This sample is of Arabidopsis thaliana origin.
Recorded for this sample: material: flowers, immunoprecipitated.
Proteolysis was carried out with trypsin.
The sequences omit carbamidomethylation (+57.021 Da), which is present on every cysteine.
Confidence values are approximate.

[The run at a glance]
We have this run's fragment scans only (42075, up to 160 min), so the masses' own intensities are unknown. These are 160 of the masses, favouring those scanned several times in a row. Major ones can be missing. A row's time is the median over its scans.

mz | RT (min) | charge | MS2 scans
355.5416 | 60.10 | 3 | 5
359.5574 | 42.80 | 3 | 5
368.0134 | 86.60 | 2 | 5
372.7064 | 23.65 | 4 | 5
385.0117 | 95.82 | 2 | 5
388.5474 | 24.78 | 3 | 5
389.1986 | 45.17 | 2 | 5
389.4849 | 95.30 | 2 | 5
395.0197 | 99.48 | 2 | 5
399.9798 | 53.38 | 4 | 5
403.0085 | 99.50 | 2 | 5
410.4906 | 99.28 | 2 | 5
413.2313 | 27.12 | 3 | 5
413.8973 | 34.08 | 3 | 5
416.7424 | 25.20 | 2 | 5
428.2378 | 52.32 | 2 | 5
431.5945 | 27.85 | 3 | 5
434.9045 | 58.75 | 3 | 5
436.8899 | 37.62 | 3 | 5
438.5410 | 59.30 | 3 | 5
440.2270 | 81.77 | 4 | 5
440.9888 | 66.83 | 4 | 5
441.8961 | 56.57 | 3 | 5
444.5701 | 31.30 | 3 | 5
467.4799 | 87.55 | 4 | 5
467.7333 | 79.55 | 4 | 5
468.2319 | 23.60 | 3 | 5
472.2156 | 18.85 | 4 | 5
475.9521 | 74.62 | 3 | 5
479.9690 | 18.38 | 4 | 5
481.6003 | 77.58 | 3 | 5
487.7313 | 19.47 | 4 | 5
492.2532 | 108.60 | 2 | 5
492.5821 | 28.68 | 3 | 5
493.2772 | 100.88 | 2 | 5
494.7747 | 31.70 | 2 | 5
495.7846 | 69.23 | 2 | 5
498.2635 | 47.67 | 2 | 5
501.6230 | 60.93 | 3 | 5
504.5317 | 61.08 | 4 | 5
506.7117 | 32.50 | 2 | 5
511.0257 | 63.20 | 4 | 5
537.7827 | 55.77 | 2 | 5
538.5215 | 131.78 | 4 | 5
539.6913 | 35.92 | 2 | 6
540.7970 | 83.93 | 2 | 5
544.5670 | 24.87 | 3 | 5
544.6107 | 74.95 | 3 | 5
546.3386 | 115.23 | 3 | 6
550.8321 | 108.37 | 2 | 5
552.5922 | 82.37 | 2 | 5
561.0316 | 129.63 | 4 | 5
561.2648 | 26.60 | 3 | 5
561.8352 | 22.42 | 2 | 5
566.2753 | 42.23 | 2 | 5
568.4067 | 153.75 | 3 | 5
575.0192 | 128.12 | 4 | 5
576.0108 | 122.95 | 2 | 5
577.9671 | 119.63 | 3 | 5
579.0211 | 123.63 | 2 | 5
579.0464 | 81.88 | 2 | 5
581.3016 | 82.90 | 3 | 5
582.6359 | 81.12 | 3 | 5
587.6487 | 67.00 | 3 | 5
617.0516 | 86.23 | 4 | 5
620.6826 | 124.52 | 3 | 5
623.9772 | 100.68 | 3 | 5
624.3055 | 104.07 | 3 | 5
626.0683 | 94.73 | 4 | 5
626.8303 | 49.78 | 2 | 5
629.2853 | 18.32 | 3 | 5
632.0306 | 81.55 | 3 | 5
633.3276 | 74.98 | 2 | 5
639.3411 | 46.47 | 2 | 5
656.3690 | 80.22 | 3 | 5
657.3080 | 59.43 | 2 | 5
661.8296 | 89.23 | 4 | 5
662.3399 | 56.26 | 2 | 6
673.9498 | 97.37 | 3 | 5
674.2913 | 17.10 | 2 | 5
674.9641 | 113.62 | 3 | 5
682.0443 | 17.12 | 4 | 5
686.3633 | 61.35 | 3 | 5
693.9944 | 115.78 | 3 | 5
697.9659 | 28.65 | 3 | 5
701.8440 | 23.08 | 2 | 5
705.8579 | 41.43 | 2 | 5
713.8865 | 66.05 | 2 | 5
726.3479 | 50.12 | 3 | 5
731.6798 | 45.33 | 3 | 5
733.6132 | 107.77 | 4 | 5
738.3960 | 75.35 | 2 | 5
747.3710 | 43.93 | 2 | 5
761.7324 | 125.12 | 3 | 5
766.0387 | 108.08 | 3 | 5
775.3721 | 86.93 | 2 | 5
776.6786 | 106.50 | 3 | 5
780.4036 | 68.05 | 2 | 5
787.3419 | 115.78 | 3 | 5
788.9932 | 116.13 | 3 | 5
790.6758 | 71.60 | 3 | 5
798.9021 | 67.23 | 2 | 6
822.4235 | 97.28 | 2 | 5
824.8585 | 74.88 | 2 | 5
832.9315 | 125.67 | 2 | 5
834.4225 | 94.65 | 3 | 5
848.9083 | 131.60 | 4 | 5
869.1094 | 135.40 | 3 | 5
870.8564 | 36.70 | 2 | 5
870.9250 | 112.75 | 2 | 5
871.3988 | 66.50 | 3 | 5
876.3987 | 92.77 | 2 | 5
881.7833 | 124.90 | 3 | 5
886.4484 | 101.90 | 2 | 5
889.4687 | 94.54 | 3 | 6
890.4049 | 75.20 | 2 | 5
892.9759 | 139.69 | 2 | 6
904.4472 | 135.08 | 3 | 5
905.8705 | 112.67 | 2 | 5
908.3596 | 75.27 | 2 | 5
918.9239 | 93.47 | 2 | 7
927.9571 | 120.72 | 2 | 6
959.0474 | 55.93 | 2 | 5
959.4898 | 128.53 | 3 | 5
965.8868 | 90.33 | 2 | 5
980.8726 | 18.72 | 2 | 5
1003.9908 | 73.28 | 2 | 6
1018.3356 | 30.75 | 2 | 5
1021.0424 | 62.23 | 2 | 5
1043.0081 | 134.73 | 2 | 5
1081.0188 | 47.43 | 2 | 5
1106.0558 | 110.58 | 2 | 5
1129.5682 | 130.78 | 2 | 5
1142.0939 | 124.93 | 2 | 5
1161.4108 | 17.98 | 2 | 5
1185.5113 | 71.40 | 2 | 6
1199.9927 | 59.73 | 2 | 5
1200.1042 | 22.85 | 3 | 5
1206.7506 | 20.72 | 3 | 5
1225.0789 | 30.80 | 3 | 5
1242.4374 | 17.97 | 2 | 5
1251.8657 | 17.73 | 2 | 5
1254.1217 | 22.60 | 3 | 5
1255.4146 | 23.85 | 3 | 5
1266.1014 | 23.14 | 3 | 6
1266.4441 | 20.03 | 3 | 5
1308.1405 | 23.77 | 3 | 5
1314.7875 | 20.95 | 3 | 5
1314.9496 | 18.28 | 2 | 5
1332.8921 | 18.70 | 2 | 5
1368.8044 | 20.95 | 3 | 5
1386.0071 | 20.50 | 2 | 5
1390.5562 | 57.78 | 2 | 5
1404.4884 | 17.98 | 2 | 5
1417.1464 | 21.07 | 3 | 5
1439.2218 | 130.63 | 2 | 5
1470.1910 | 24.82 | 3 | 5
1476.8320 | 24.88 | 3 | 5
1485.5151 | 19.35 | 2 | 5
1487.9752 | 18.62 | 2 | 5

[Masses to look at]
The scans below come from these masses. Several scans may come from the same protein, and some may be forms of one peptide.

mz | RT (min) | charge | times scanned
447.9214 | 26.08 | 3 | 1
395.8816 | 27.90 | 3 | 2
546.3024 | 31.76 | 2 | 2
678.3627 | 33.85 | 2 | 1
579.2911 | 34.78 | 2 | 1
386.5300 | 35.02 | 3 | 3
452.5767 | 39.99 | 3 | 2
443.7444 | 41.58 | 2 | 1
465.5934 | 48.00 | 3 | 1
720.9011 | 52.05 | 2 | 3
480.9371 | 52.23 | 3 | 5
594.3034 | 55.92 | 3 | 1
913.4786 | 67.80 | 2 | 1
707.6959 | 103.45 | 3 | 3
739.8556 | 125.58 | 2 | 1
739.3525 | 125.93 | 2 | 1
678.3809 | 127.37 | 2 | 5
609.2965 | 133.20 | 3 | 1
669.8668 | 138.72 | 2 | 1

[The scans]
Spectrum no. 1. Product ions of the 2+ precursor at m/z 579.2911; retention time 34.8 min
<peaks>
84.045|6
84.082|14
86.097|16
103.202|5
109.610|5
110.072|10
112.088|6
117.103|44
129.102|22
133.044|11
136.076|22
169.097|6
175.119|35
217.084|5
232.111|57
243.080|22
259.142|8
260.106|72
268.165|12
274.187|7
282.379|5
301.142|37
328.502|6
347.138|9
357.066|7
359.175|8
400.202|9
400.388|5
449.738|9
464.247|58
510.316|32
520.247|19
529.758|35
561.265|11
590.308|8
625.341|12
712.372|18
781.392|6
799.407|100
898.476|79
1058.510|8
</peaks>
Putative peptide: VCVSSDHVVR
P(correct): 99%
From: DNA-directed RNA polymerases IV and V subunit 2 (NRPD2, Q9LK40)
Fragment matches: immonium H 110.072, immonium R-NH3 112.088, immonium C(cam) 133.044, y1 175.119, a2 232.111, b2 260.106, y2 274.187, internal-CVS 347.138, b3 359.175, y7^2+ 400.202, y8^2+ 449.738, y4 510.316, y9^2+ 529.758, y5 625.341, y6 712.372, y7-H2O 781.392, y7 799.407, y8 898.476, y9 1058.510

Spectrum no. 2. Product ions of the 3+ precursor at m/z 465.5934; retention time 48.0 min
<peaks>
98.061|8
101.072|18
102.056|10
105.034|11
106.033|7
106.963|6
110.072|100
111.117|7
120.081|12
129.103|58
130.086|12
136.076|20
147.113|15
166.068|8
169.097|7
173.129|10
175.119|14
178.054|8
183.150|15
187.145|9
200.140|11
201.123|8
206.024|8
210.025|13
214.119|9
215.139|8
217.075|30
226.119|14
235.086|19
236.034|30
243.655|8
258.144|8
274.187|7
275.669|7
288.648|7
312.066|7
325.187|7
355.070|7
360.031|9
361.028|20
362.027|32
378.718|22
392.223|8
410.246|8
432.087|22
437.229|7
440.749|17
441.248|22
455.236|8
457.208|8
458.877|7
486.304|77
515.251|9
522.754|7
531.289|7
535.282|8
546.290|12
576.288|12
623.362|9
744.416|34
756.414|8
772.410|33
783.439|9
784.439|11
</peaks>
Putative peptide: FRNTGPVHPLTR
P(correct): 90%
From: DNA-directed RNA polymerases IV and V subunit 2 (NRPD2, Q9LK40) (or a close relative)
Fragment matches: immonium H 110.072, immonium F 120.081, y1 175.119, y4^2+ 243.655, b5^2+ 288.648, y7^2+ 410.246, b8^2+ 455.236, y4 486.304, b5 576.288, y5 623.362, a7 744.416, b7 772.410

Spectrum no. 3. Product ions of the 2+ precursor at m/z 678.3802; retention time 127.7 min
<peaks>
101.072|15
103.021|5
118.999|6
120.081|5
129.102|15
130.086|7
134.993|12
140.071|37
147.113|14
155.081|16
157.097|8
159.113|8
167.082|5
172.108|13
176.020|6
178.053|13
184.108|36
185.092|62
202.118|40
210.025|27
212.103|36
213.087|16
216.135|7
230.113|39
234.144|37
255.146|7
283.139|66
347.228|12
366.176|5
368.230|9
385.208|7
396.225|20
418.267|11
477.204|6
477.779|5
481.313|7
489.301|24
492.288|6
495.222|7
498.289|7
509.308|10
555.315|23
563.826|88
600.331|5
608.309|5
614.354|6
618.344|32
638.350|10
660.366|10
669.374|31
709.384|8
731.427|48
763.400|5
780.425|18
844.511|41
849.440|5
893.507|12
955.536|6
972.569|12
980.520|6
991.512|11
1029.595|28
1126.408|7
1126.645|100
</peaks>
Putative peptide: QTPGQLLEAALSK
P(correct): 99%
From: DNA-directed RNA polymerases IV and V subunit 2 (NRPD2, Q9LK40) (or a close relative)
Fragment matches: a1 101.072, y1-H2O 129.102, y1-NH3 130.086, y1 147.113, internal-PG 155.081, a2 202.118, b2-H2O 212.103, b2-NH3 213.087, y2-H2O 216.135, b2 230.113, y2 234.144, internal-PGQ 283.139, y3 347.228, b4-H2O 366.176, internal-LEAA 385.208, internal-PGQL 396.225, y4 418.267, y9-H2O^2+ 477.779, y5 489.301, b5-NH3 495.222, internal-PGQLL 509.308, y11-NH3^2+ 555.315, y11^2+ 563.826, y6-H2O 600.331, b6-NH3 608.309, y12^2+ 614.354, y6 618.344, internal-PGQLLE 638.350, parent-H2O^2+ 669.374, y7 731.427, y8 844.511, b8-H2O 849.440, y9-NH3 955.536, y9 972.569, b10-H2O 991.512, y10 1029.595, y11 1126.645

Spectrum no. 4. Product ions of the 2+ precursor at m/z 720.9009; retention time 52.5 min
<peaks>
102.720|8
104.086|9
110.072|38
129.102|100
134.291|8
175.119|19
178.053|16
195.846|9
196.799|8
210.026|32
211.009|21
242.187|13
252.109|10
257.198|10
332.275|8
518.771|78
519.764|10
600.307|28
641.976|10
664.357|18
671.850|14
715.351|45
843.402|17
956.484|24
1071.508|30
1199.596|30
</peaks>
Putative peptide: LKKDIQPWQER
P(correct): 99%
From: Photosystem II CP43 reaction center protein (psbC, P56778)
Fragment matches: y1 175.119, b2 242.187, y9^2+ 600.307, y10^2+ 664.357, y5 715.351, y6 843.402, y7 956.484, y8 1071.508, y9 1199.596

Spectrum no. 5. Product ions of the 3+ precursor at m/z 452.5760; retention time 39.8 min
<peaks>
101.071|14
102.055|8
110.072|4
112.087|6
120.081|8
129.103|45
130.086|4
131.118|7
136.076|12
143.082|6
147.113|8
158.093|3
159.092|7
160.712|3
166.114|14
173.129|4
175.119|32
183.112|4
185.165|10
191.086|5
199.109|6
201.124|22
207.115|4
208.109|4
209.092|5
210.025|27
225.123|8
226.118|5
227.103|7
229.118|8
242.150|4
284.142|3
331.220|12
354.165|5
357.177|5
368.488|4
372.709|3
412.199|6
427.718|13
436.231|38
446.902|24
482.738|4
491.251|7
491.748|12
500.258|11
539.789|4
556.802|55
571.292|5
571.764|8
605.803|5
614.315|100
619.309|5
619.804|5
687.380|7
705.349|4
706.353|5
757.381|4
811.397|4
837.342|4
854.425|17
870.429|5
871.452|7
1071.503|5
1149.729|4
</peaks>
Putative peptide: KDIQPWQERR
P(correct): 99%
From: Photosystem II CP43 reaction center protein (psbC, P56778)
Fragment matches: immonium Q 101.071, immonium E 102.055, immonium R-NH3 112.087, y1-NH3 158.093, immonium W 159.092, y2^2+ 166.114, y1 175.119, internal-DI-CO 201.124, b2-H2O 226.118, b2-NH3 227.103, internal-DI 229.118, internal-IQ 242.150, internal-PW 284.142, y2 331.220, internal-DIQ 357.177, internal-QPW 412.199, y6-NH3^2+ 427.718, y6^2+ 436.231, parent-NH3^3+ 446.902, y7-H2O^2+ 491.251, y7-NH3^2+ 491.748, y7^2+ 500.258, y8^2+ 556.802, y4-NH3 571.292, y9-NH3^2+ 605.803, y9^2+ 614.315, y5-NH3 757.381, y6-NH3 854.425, y6 871.452

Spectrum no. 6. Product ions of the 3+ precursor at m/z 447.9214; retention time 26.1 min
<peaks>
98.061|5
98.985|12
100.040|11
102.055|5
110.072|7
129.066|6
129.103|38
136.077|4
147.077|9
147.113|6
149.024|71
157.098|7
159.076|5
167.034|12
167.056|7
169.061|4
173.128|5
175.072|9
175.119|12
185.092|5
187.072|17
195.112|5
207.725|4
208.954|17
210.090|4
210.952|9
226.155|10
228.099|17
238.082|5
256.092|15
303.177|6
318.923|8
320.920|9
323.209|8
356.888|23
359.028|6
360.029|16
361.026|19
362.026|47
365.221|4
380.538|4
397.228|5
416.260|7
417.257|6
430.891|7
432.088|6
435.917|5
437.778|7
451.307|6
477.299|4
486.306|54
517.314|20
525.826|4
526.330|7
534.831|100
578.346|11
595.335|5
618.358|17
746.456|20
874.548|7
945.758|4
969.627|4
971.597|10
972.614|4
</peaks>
Putative peptide: [Acetyl]-GSSPPKKTTLQR
P(correct): 99%
From: Peroxisomal membrane protein PMP22 (PMP22, Q9ZS51)
Fragment matches: b1 100.040, internal-SS-CO 147.077, internal-SP-CO 157.098, a2 159.076, b2-H2O 169.061, internal-SS 175.072, y1 175.119, internal-SP 185.092, b2 187.072, internal-PP 195.112, internal-PK 226.155, b3-H2O 256.092, y2 303.177, internal-PPK 323.209, y9^3+ 356.888, y6-NH3^2+ 365.221, y3 416.260, y7^2+ 437.778, internal-PPKK 451.307, y8-H2O^2+ 477.299, y8^2+ 486.306, y4 517.314, y9-H2O^2+ 525.826, y9^2+ 534.831, y10^2+ 578.346, y5 618.358, y6 746.456, y7 874.548, y8 971.597

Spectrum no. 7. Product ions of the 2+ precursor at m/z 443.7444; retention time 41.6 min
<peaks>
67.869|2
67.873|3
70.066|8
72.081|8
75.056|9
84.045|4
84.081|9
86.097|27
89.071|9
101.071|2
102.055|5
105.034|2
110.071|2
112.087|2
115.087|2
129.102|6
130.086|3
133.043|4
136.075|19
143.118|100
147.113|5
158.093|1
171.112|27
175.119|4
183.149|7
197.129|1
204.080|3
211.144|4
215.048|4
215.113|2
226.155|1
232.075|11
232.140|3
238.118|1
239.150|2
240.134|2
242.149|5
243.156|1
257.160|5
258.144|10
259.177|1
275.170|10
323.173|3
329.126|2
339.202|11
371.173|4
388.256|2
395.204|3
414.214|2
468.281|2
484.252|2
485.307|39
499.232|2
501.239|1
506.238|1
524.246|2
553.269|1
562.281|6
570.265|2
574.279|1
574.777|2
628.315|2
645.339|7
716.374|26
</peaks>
Putative peptide: GIACPIQK
P(correct): 99%
From: DNA-directed RNA polymerases IV and V subunit 2 (NRPD2, Q9LK40) (or a close relative)
Fragment matches: immonium P 70.066, immonium Q-NH3 84.045, immonium K-NH3 84.081, immonium L/I 86.097, immonium Q 101.071, y1-H2O 129.102, y1-NH3 130.086, immonium C(cam) 133.043, a2 143.118, y1 147.113, b2 171.112, internal-PI-CO 183.149, internal-AC-CO 204.080, internal-PI 211.144, internal-AC 232.075, b3 242.149, y4^2+ 243.156, y2-H2O 257.160, y2-NH3 258.144, y2 275.170, y5^2+ 323.173, internal-ACP 329.126, internal-PIQ 339.202, internal-CPI 371.173, y3 388.256, y4-NH3 468.281, y4 485.307, b5 499.232, y5-NH3 628.315, y5 645.339, y6 716.374

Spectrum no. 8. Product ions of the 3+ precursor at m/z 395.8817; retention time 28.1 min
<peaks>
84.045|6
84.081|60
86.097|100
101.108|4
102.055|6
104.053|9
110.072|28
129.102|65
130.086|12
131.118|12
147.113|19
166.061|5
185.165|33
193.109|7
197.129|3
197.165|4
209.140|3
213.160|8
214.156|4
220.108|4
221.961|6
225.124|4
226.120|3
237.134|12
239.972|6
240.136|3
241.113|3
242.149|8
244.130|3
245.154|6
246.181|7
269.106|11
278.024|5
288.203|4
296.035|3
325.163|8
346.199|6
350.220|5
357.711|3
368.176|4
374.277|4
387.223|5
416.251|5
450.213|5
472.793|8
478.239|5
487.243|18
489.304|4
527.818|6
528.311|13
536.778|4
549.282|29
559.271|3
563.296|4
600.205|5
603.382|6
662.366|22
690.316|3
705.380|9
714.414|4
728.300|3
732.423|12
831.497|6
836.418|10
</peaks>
Putative peptide: LVHMSEDKVK
P(correct): 99%
From: DNA-directed RNA polymerases IV and V subunit 2 (NRPD2, Q9LK40)
Fragment matches: immonium E-H2O 84.045, immonium K-NH3 84.081, immonium L/I 86.097, immonium K 101.108, immonium E 102.055, immonium M 104.053, immonium H 110.072, y1-H2O 129.102, y1-NH3 130.086, y1 147.113, a2 185.165, internal-VH-CO 209.140, b2 213.160, internal-VH 237.134, internal-HM-CO 241.113, internal-DK 244.130, y4^2+ 245.154, y2 246.181, internal-HM 269.106, y8^3+ 325.163, b3 350.220, internal-VHM 368.176, y3 374.277, y8-H2O^2+ 478.239, y8^2+ 487.243, y4 489.304, y9^2+ 536.778, y6 705.380, y7 836.418

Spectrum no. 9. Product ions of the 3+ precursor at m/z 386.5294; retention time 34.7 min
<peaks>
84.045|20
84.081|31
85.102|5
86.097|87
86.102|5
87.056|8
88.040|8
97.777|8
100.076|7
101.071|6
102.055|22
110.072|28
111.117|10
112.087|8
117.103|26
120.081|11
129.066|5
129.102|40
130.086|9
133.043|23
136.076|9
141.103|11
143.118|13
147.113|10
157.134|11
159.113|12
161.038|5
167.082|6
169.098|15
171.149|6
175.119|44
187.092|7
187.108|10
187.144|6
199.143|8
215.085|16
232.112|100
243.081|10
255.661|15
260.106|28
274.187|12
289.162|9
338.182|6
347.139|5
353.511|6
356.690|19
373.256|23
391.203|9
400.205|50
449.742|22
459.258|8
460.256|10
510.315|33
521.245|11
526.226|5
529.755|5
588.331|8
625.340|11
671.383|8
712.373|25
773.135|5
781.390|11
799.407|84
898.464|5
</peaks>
Same neutral mass as scan 1, in a different charge state and at about the same time. Recurring here: that scan's y2, y4, y5, y6, y7, y7^2+, y8^2+ and y9^2+.
Putative peptide: VCVSSDHVVR
P(correct): 99%
From: DNA-directed RNA polymerases IV and V subunit 2 (NRPD2, Q9LK40)
Fragment matches: immonium D 88.040, immonium H 110.072, immonium R-NH3 112.087, immonium C(cam) 133.043, internal-VS-CO 159.113, internal-VS-H2O 169.098, internal-VV-CO 171.149, y1 175.119, internal-VS 187.108, internal-VV 199.143, a2 232.112, y4^2+ 255.661, b2 260.106, y2 274.187, internal-CVS 347.139, y6^2+ 356.690, y3 373.256, y7-H2O^2+ 391.203, y7^2+ 400.205, y8^2+ 449.742, y4 510.315, y9-NH3^2+ 521.245, y9^2+ 529.755, y5 625.340, y6 712.373, y7-H2O 781.390, y7 799.407

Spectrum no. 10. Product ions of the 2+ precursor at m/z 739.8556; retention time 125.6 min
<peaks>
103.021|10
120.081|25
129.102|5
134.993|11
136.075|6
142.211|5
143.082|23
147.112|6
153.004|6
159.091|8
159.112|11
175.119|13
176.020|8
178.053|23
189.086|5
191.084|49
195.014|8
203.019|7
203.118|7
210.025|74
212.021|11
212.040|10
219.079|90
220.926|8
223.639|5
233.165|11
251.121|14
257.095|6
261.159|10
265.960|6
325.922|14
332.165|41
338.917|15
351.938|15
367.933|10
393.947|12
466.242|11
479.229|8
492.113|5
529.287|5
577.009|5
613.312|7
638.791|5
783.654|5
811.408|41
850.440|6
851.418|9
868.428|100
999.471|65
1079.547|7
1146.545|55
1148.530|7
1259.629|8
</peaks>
Putative peptide: SMIFMGPTFYQR as its M+1 isotope
P(correct): 99%
From: DNA-directed RNA polymerases IV and V subunit 2 (NRPD2, Q9LK40)
Fragment matches: immonium F 120.081, immonium Y 136.075, y1 175.119, a2 191.084, b2 219.079, internal-IF-CO 233.165, internal-IF 261.159, b3 332.165, y3 466.242, b4 479.229, y4 613.312, y6 811.408, y7-NH3 851.418, y7 868.428, y8 999.471, y9 1146.545, y10 1259.629

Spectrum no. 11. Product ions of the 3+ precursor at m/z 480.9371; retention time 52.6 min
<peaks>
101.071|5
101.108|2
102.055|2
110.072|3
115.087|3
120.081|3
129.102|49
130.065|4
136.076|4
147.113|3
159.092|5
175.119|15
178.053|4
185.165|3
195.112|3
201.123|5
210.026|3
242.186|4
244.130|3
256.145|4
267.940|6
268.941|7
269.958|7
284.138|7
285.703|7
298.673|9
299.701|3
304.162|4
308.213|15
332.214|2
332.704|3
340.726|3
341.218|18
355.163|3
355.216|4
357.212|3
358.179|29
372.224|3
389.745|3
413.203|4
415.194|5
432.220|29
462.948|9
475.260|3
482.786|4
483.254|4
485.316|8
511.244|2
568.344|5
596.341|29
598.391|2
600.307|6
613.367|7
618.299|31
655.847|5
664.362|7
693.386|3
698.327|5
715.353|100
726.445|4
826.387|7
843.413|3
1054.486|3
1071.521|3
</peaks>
The same neutral mass as scan 4, at another charge and at about the same time. Shared peaks include scan 4's b2, y1, y5, y6, y8, y9^2+ and y10^2+.
Putative peptide: LKKDIQPWQER
P(correct): 99%
From: Photosystem II CP43 reaction center protein (psbC, P56778)
Fragment matches: immonium Q 101.071, immonium K 101.108, immonium E 102.055, immonium W 159.092, y1 175.119, b2 242.186, internal-KD 244.130, internal-PW-CO 256.145, internal-PW 284.138, b5^2+ 299.701, y2 304.162, b6-NH3^2+ 355.216, internal-KDI 357.212, y5^2+ 358.179, internal-KKD 372.224, y6-H2O^2+ 413.203, y3-NH3 415.194, y3 432.220, parent-NH3^3+ 475.260, b4 485.316, b5 598.391, y9^2+ 600.307, y4 618.299, y10-NH3^2+ 655.847, y10^2+ 664.362, y5-NH3 698.327, y5 715.353, b6 726.445, y6-NH3 826.387, y6 843.413, y8-NH3 1054.486, y8 1071.521

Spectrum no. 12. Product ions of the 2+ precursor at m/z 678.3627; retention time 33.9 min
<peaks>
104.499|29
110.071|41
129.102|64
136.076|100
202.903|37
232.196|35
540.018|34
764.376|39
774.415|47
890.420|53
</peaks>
Putative peptide: KDIQPWQERR
P(correct): 60%
Next best: none of these, probability 40%
From: Photosystem II CP43 reaction center protein (psbC, P56778), if the peptide is right
Fragment matches: y5 774.415

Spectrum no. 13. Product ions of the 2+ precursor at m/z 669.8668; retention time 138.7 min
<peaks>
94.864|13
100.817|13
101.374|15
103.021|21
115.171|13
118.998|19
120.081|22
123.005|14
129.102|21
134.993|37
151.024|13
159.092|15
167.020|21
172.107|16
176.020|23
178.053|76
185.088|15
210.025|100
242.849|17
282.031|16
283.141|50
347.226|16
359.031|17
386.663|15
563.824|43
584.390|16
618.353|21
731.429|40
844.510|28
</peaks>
Against scan 3, this peptide measures about 17.03 Da lighter. Shared peaks include that scan's y3, y6, y7, y8 and y11^2+.
Putative peptide: [Gln->pyro-Glu]-QTPGQLLEAALSK
P(correct): 90%
From: DNA-directed RNA polymerases IV and V subunit 2 (NRPD2, Q9LK40) (or a close relative)
Fragment matches: y1-H2O 129.102, y3 347.226, y11^2+ 563.824, y6 618.353, y7 731.429, y8 844.510

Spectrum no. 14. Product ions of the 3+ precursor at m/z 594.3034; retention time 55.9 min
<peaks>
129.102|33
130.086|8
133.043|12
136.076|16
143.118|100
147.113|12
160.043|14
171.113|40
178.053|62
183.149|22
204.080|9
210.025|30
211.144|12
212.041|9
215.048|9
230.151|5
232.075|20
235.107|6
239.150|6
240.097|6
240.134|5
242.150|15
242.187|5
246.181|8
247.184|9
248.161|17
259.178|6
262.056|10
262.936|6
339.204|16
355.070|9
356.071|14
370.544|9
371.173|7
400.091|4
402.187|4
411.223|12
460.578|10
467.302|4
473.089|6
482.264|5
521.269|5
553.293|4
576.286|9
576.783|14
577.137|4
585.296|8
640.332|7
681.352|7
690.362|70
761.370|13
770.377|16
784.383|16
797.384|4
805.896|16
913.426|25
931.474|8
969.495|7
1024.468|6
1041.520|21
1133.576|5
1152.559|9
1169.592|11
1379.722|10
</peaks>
Compared with scan 7, the neutral mass is about 894.41 Da heavier. The peaks in common include that scan's b2, b3 and y1. Moved by the same mass, divided by the ion's charge: scan 7's y4 to 1379.722 (y13 here), y4^2+ to 690.362 (y13^2+ here), y5^2+ to 770.377 (y14^2+ here).
Putative peptide: GIACPIQKEGSSAAYTK
P(correct): 99%
From: DNA-directed RNA polymerases IV and V subunit 2 (NRPD2, Q9LK40)
Fragment matches: y1-H2O 129.102, y1-NH3 130.086, immonium C(cam) 133.043, immonium Y 136.076, a2 143.118, y1 147.113, b2 171.113, internal-PI-CO 183.149, internal-AC-CO 204.080, internal-PI 211.144, y2-H2O 230.151, internal-AC 232.075, internal-AY 235.107, b3 242.150, y2 248.161, internal-PIQ 339.204, internal-CPI 371.173, y3 411.223, y4 482.264, y10^2+ 521.269, y5 553.293, y11-H2O^2+ 576.286, y11-NH3^2+ 576.783, y11^2+ 585.296, y6 640.332, y13-H2O^2+ 681.352, y13^2+ 690.362, y14-H2O^2+ 761.370, y14^2+ 770.377, y8 784.383, y15-NH3^2+ 797.384, y15^2+ 805.896, y9 913.426, y10 1041.520, y11-NH3 1152.559, y13 1379.722

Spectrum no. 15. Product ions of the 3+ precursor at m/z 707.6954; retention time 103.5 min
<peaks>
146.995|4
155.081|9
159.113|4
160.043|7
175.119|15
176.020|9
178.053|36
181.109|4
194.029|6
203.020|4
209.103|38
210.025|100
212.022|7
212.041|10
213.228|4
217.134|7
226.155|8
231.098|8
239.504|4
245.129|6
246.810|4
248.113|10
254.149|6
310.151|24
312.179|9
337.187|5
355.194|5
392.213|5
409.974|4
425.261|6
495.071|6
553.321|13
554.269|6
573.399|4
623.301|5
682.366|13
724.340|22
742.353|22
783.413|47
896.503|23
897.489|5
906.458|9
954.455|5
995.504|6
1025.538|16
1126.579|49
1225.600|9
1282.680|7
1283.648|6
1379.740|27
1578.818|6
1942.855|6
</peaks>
Putative peptide: HATPFSTPGVTEITEQLHR
P(correct): 99%
From: DNA-directed RNA polymerases IV and V subunit 2 (NRPD2, Q9LK40) (or a close relative)
Fragment matches: internal-PG 155.081, y1 175.119, a2 181.109, b2 209.103, internal-PF-CO 217.134, internal-TE 231.098, internal-PF 245.129, internal-PGV 254.149, b3 310.151, y2 312.179, y6^2+ 392.213, y3 425.261, y4 553.321, b5 554.269, b6-H2O 623.301, y5 682.366, b7-H2O 724.340, b7 742.353, y6 783.413, y7 896.503, y16^2+ 906.458, b10 995.504, y8 1025.538, y9 1126.579, b12 1225.600, y11 1282.680, y12 1379.740

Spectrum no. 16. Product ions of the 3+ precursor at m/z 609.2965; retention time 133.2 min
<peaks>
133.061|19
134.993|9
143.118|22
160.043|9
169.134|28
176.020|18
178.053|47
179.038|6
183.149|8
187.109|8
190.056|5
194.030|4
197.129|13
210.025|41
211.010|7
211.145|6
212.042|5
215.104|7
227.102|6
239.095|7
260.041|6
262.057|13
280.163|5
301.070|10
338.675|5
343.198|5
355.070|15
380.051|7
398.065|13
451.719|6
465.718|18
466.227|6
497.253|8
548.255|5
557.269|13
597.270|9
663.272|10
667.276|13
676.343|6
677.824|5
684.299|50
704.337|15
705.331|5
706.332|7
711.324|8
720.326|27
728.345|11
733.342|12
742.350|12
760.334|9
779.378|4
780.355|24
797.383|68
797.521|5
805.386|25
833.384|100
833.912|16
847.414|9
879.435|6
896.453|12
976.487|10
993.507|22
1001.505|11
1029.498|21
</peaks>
Putative peptide: unassigned

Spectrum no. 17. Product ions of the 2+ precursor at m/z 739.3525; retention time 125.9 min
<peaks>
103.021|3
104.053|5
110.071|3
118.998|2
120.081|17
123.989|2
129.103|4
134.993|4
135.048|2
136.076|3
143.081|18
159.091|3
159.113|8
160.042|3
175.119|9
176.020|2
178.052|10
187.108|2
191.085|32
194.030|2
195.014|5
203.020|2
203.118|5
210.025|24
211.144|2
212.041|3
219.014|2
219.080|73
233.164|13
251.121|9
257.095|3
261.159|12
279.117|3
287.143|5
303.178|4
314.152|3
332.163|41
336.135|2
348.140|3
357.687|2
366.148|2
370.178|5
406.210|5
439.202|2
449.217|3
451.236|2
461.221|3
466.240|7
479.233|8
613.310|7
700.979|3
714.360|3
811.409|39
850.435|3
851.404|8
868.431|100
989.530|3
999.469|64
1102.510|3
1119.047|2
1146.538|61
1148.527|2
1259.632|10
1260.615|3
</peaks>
Putative peptide: SMIFMGPTFYQR
P(correct): 99%
From: DNA-directed RNA polymerases IV and V subunit 2 (NRPD2, Q9LK40)
Fragment matches: immonium M 104.053, immonium F 120.081, immonium Y 136.076, y1 175.119, a2 191.085, b2 219.080, internal-IF-CO 233.164, internal-FM-CO 251.121, internal-IF 261.159, internal-FM 279.117, y2 303.178, b3-H2O 314.152, b3 332.163, internal-FMG 336.135, y6^2+ 406.210, y3-NH3 449.217, a4 451.236, b4-H2O 461.221, y3 466.240, b4 479.233, y4 613.310, y5 714.360, y6 811.409, y7-NH3 851.404, y7 868.431, y8 999.469, y9 1146.538, y10 1259.632

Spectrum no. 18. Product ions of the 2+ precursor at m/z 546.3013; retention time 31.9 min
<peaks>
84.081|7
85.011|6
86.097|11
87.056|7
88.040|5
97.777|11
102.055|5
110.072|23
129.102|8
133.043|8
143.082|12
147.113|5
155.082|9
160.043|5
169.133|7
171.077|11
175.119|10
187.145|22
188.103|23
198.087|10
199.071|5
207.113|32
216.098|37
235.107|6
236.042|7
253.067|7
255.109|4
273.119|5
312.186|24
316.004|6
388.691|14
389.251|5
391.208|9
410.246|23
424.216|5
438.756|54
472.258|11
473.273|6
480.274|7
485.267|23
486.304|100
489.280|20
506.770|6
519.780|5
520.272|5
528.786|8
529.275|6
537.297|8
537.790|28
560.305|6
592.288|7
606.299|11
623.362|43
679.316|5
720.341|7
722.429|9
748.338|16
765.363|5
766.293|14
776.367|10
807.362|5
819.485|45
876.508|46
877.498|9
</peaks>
Against scan 2, this peptide measures about 303.17 Da lighter. The peaks in common include that scan's y1, y4, y5 and y7^2+. Moved by the same mass: that scan's b5 to 273.119 (b3 here).
Putative peptide: NTGPVHPLTR
P(correct): 99%
From: DNA-directed RNA polymerases IV and V subunit 2 (NRPD2, Q9LK40) (or a close relative)
Fragment matches: immonium L/I 86.097, a1 87.056, immonium H 110.072, internal-GP 155.082, y1 175.119, a2 188.103, b2-H2O 198.087, b2-NH3 199.071, b2 216.098, b3-H2O 255.109, b3 273.119, y5^2+ 312.186, y3 389.251, internal-GPVH 391.208, y7^2+ 410.246, y8^2+ 438.756, y9-H2O^2+ 480.274, y4 486.304, y9^2+ 489.280, parent-H2O^2+ 537.297, parent-NH3^2+ 537.790, b6 606.299, y5 623.362, y6 722.429, y7 819.485, y8 876.508

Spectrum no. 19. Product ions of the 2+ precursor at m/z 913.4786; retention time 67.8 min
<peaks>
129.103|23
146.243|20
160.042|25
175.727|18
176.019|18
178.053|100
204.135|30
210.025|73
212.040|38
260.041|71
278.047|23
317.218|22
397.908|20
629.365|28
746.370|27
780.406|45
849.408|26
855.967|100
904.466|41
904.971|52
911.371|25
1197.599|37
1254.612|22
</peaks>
Putative peptide: DQRLGANVGSAQGPTGLGK
P(correct): 90%
From: Photosystem II CP43 reaction center protein (psbC, P56778)
Fragment matches: y1-H2O 129.103, y2 204.135, y3 317.218, y7 629.365, b16-H2O^2+ 746.370, y18^2+ 855.967, parent-H2O^2+ 904.466, parent-NH3^2+ 904.971, b12 1197.599, b13 1254.612

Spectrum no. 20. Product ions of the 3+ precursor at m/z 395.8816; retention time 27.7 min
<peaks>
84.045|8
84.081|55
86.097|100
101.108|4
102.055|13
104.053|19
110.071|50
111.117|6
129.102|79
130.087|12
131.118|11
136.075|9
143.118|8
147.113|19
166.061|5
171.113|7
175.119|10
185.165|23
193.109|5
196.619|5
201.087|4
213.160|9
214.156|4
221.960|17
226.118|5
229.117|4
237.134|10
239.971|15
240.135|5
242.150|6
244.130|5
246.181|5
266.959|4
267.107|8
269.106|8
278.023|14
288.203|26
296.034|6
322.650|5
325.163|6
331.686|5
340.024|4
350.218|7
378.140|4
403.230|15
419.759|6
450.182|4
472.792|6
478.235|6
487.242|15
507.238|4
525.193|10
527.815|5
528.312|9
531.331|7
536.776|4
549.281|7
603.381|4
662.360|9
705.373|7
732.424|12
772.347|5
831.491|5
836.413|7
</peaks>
Same precursor as scan 8 and at about the same time. Recurring here: that scan's b3, y1, y2, y6, y7, y8^2+, y8^3+ and y9^2+.
Putative peptide: LVHMSEDKVK
P(correct): 99%
From: DNA-directed RNA polymerases IV and V subunit 2 (NRPD2, Q9LK40)
Fragment matches: immonium E-H2O 84.045, immonium K-NH3 84.081, immonium L/I 86.097, immonium K 101.108, immonium E 102.055, immonium M 104.053, immonium H 110.071, y1-H2O 129.102, y1-NH3 130.087, y1 147.113, a2 185.165, b2 213.160, y2 246.181, y8^3+ 325.163, b3 350.218, y8-H2O^2+ 478.235, y8^2+ 487.242, y9^2+ 536.776, y6 705.373, y7 836.413

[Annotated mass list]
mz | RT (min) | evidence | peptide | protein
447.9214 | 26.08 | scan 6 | [Acetyl]-GSSPPKKTTLQR | PMP22
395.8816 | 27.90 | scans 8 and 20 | LVHMSEDKVK | NRPD2
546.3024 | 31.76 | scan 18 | NTGPVHPLTR | NRPD2 (or a close relative)
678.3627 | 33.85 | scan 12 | KDIQPWQERR (uncertain) | psbC, if the peptide is right
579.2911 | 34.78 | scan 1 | VCVSSDHVVR | NRPD2
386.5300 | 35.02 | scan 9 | VCVSSDHVVR | NRPD2
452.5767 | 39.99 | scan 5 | KDIQPWQERR | psbC
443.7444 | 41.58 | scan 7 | GIACPIQK | NRPD2 (or a close relative)
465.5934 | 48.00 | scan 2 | FRNTGPVHPLTR | NRPD2 (or a close relative)
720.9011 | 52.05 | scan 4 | LKKDIQPWQER | psbC
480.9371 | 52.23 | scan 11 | LKKDIQPWQER | psbC
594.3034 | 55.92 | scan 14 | GIACPIQKEGSSAAYTK | NRPD2
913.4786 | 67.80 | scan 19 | DQRLGANVGSAQGPTGLGK | psbC
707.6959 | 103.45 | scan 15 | HATPFSTPGVTEITEQLHR | NRPD2 (or a close relative)
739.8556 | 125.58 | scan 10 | SMIFMGPTFYQR as its M+1 isotope | NRPD2
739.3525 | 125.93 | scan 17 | SMIFMGPTFYQR | NRPD2
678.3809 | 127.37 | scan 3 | QTPGQLLEAALSK | NRPD2 (or a close relative)
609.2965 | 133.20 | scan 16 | unlabelled | -
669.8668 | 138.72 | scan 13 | [Gln->pyro-Glu]-QTPGQLLEAALSK | NRPD2 (or a close relative)

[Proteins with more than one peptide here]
- Scans 1, 2, 3, 7, 8, 9, 10, 13, 14, 15, 17, 18 and 20: 9 peptides of DNA-directed RNA polymerases IV and V subunit 2 (NRPD2, Q9LK40). These scans cover residues 955-984, 988-1006, 1028-1061 and 1135-1144 of its 1172 residues. 5 of the peptides could also come from a close relative.
- Scans 4, 5, 11 and 19: 3 peptides of Photosystem II CP43 reaction center protein (psbC, P56778). These scans cover residues 321-339 and 380-391 of its 473 residues. Scan 12 may belong here too.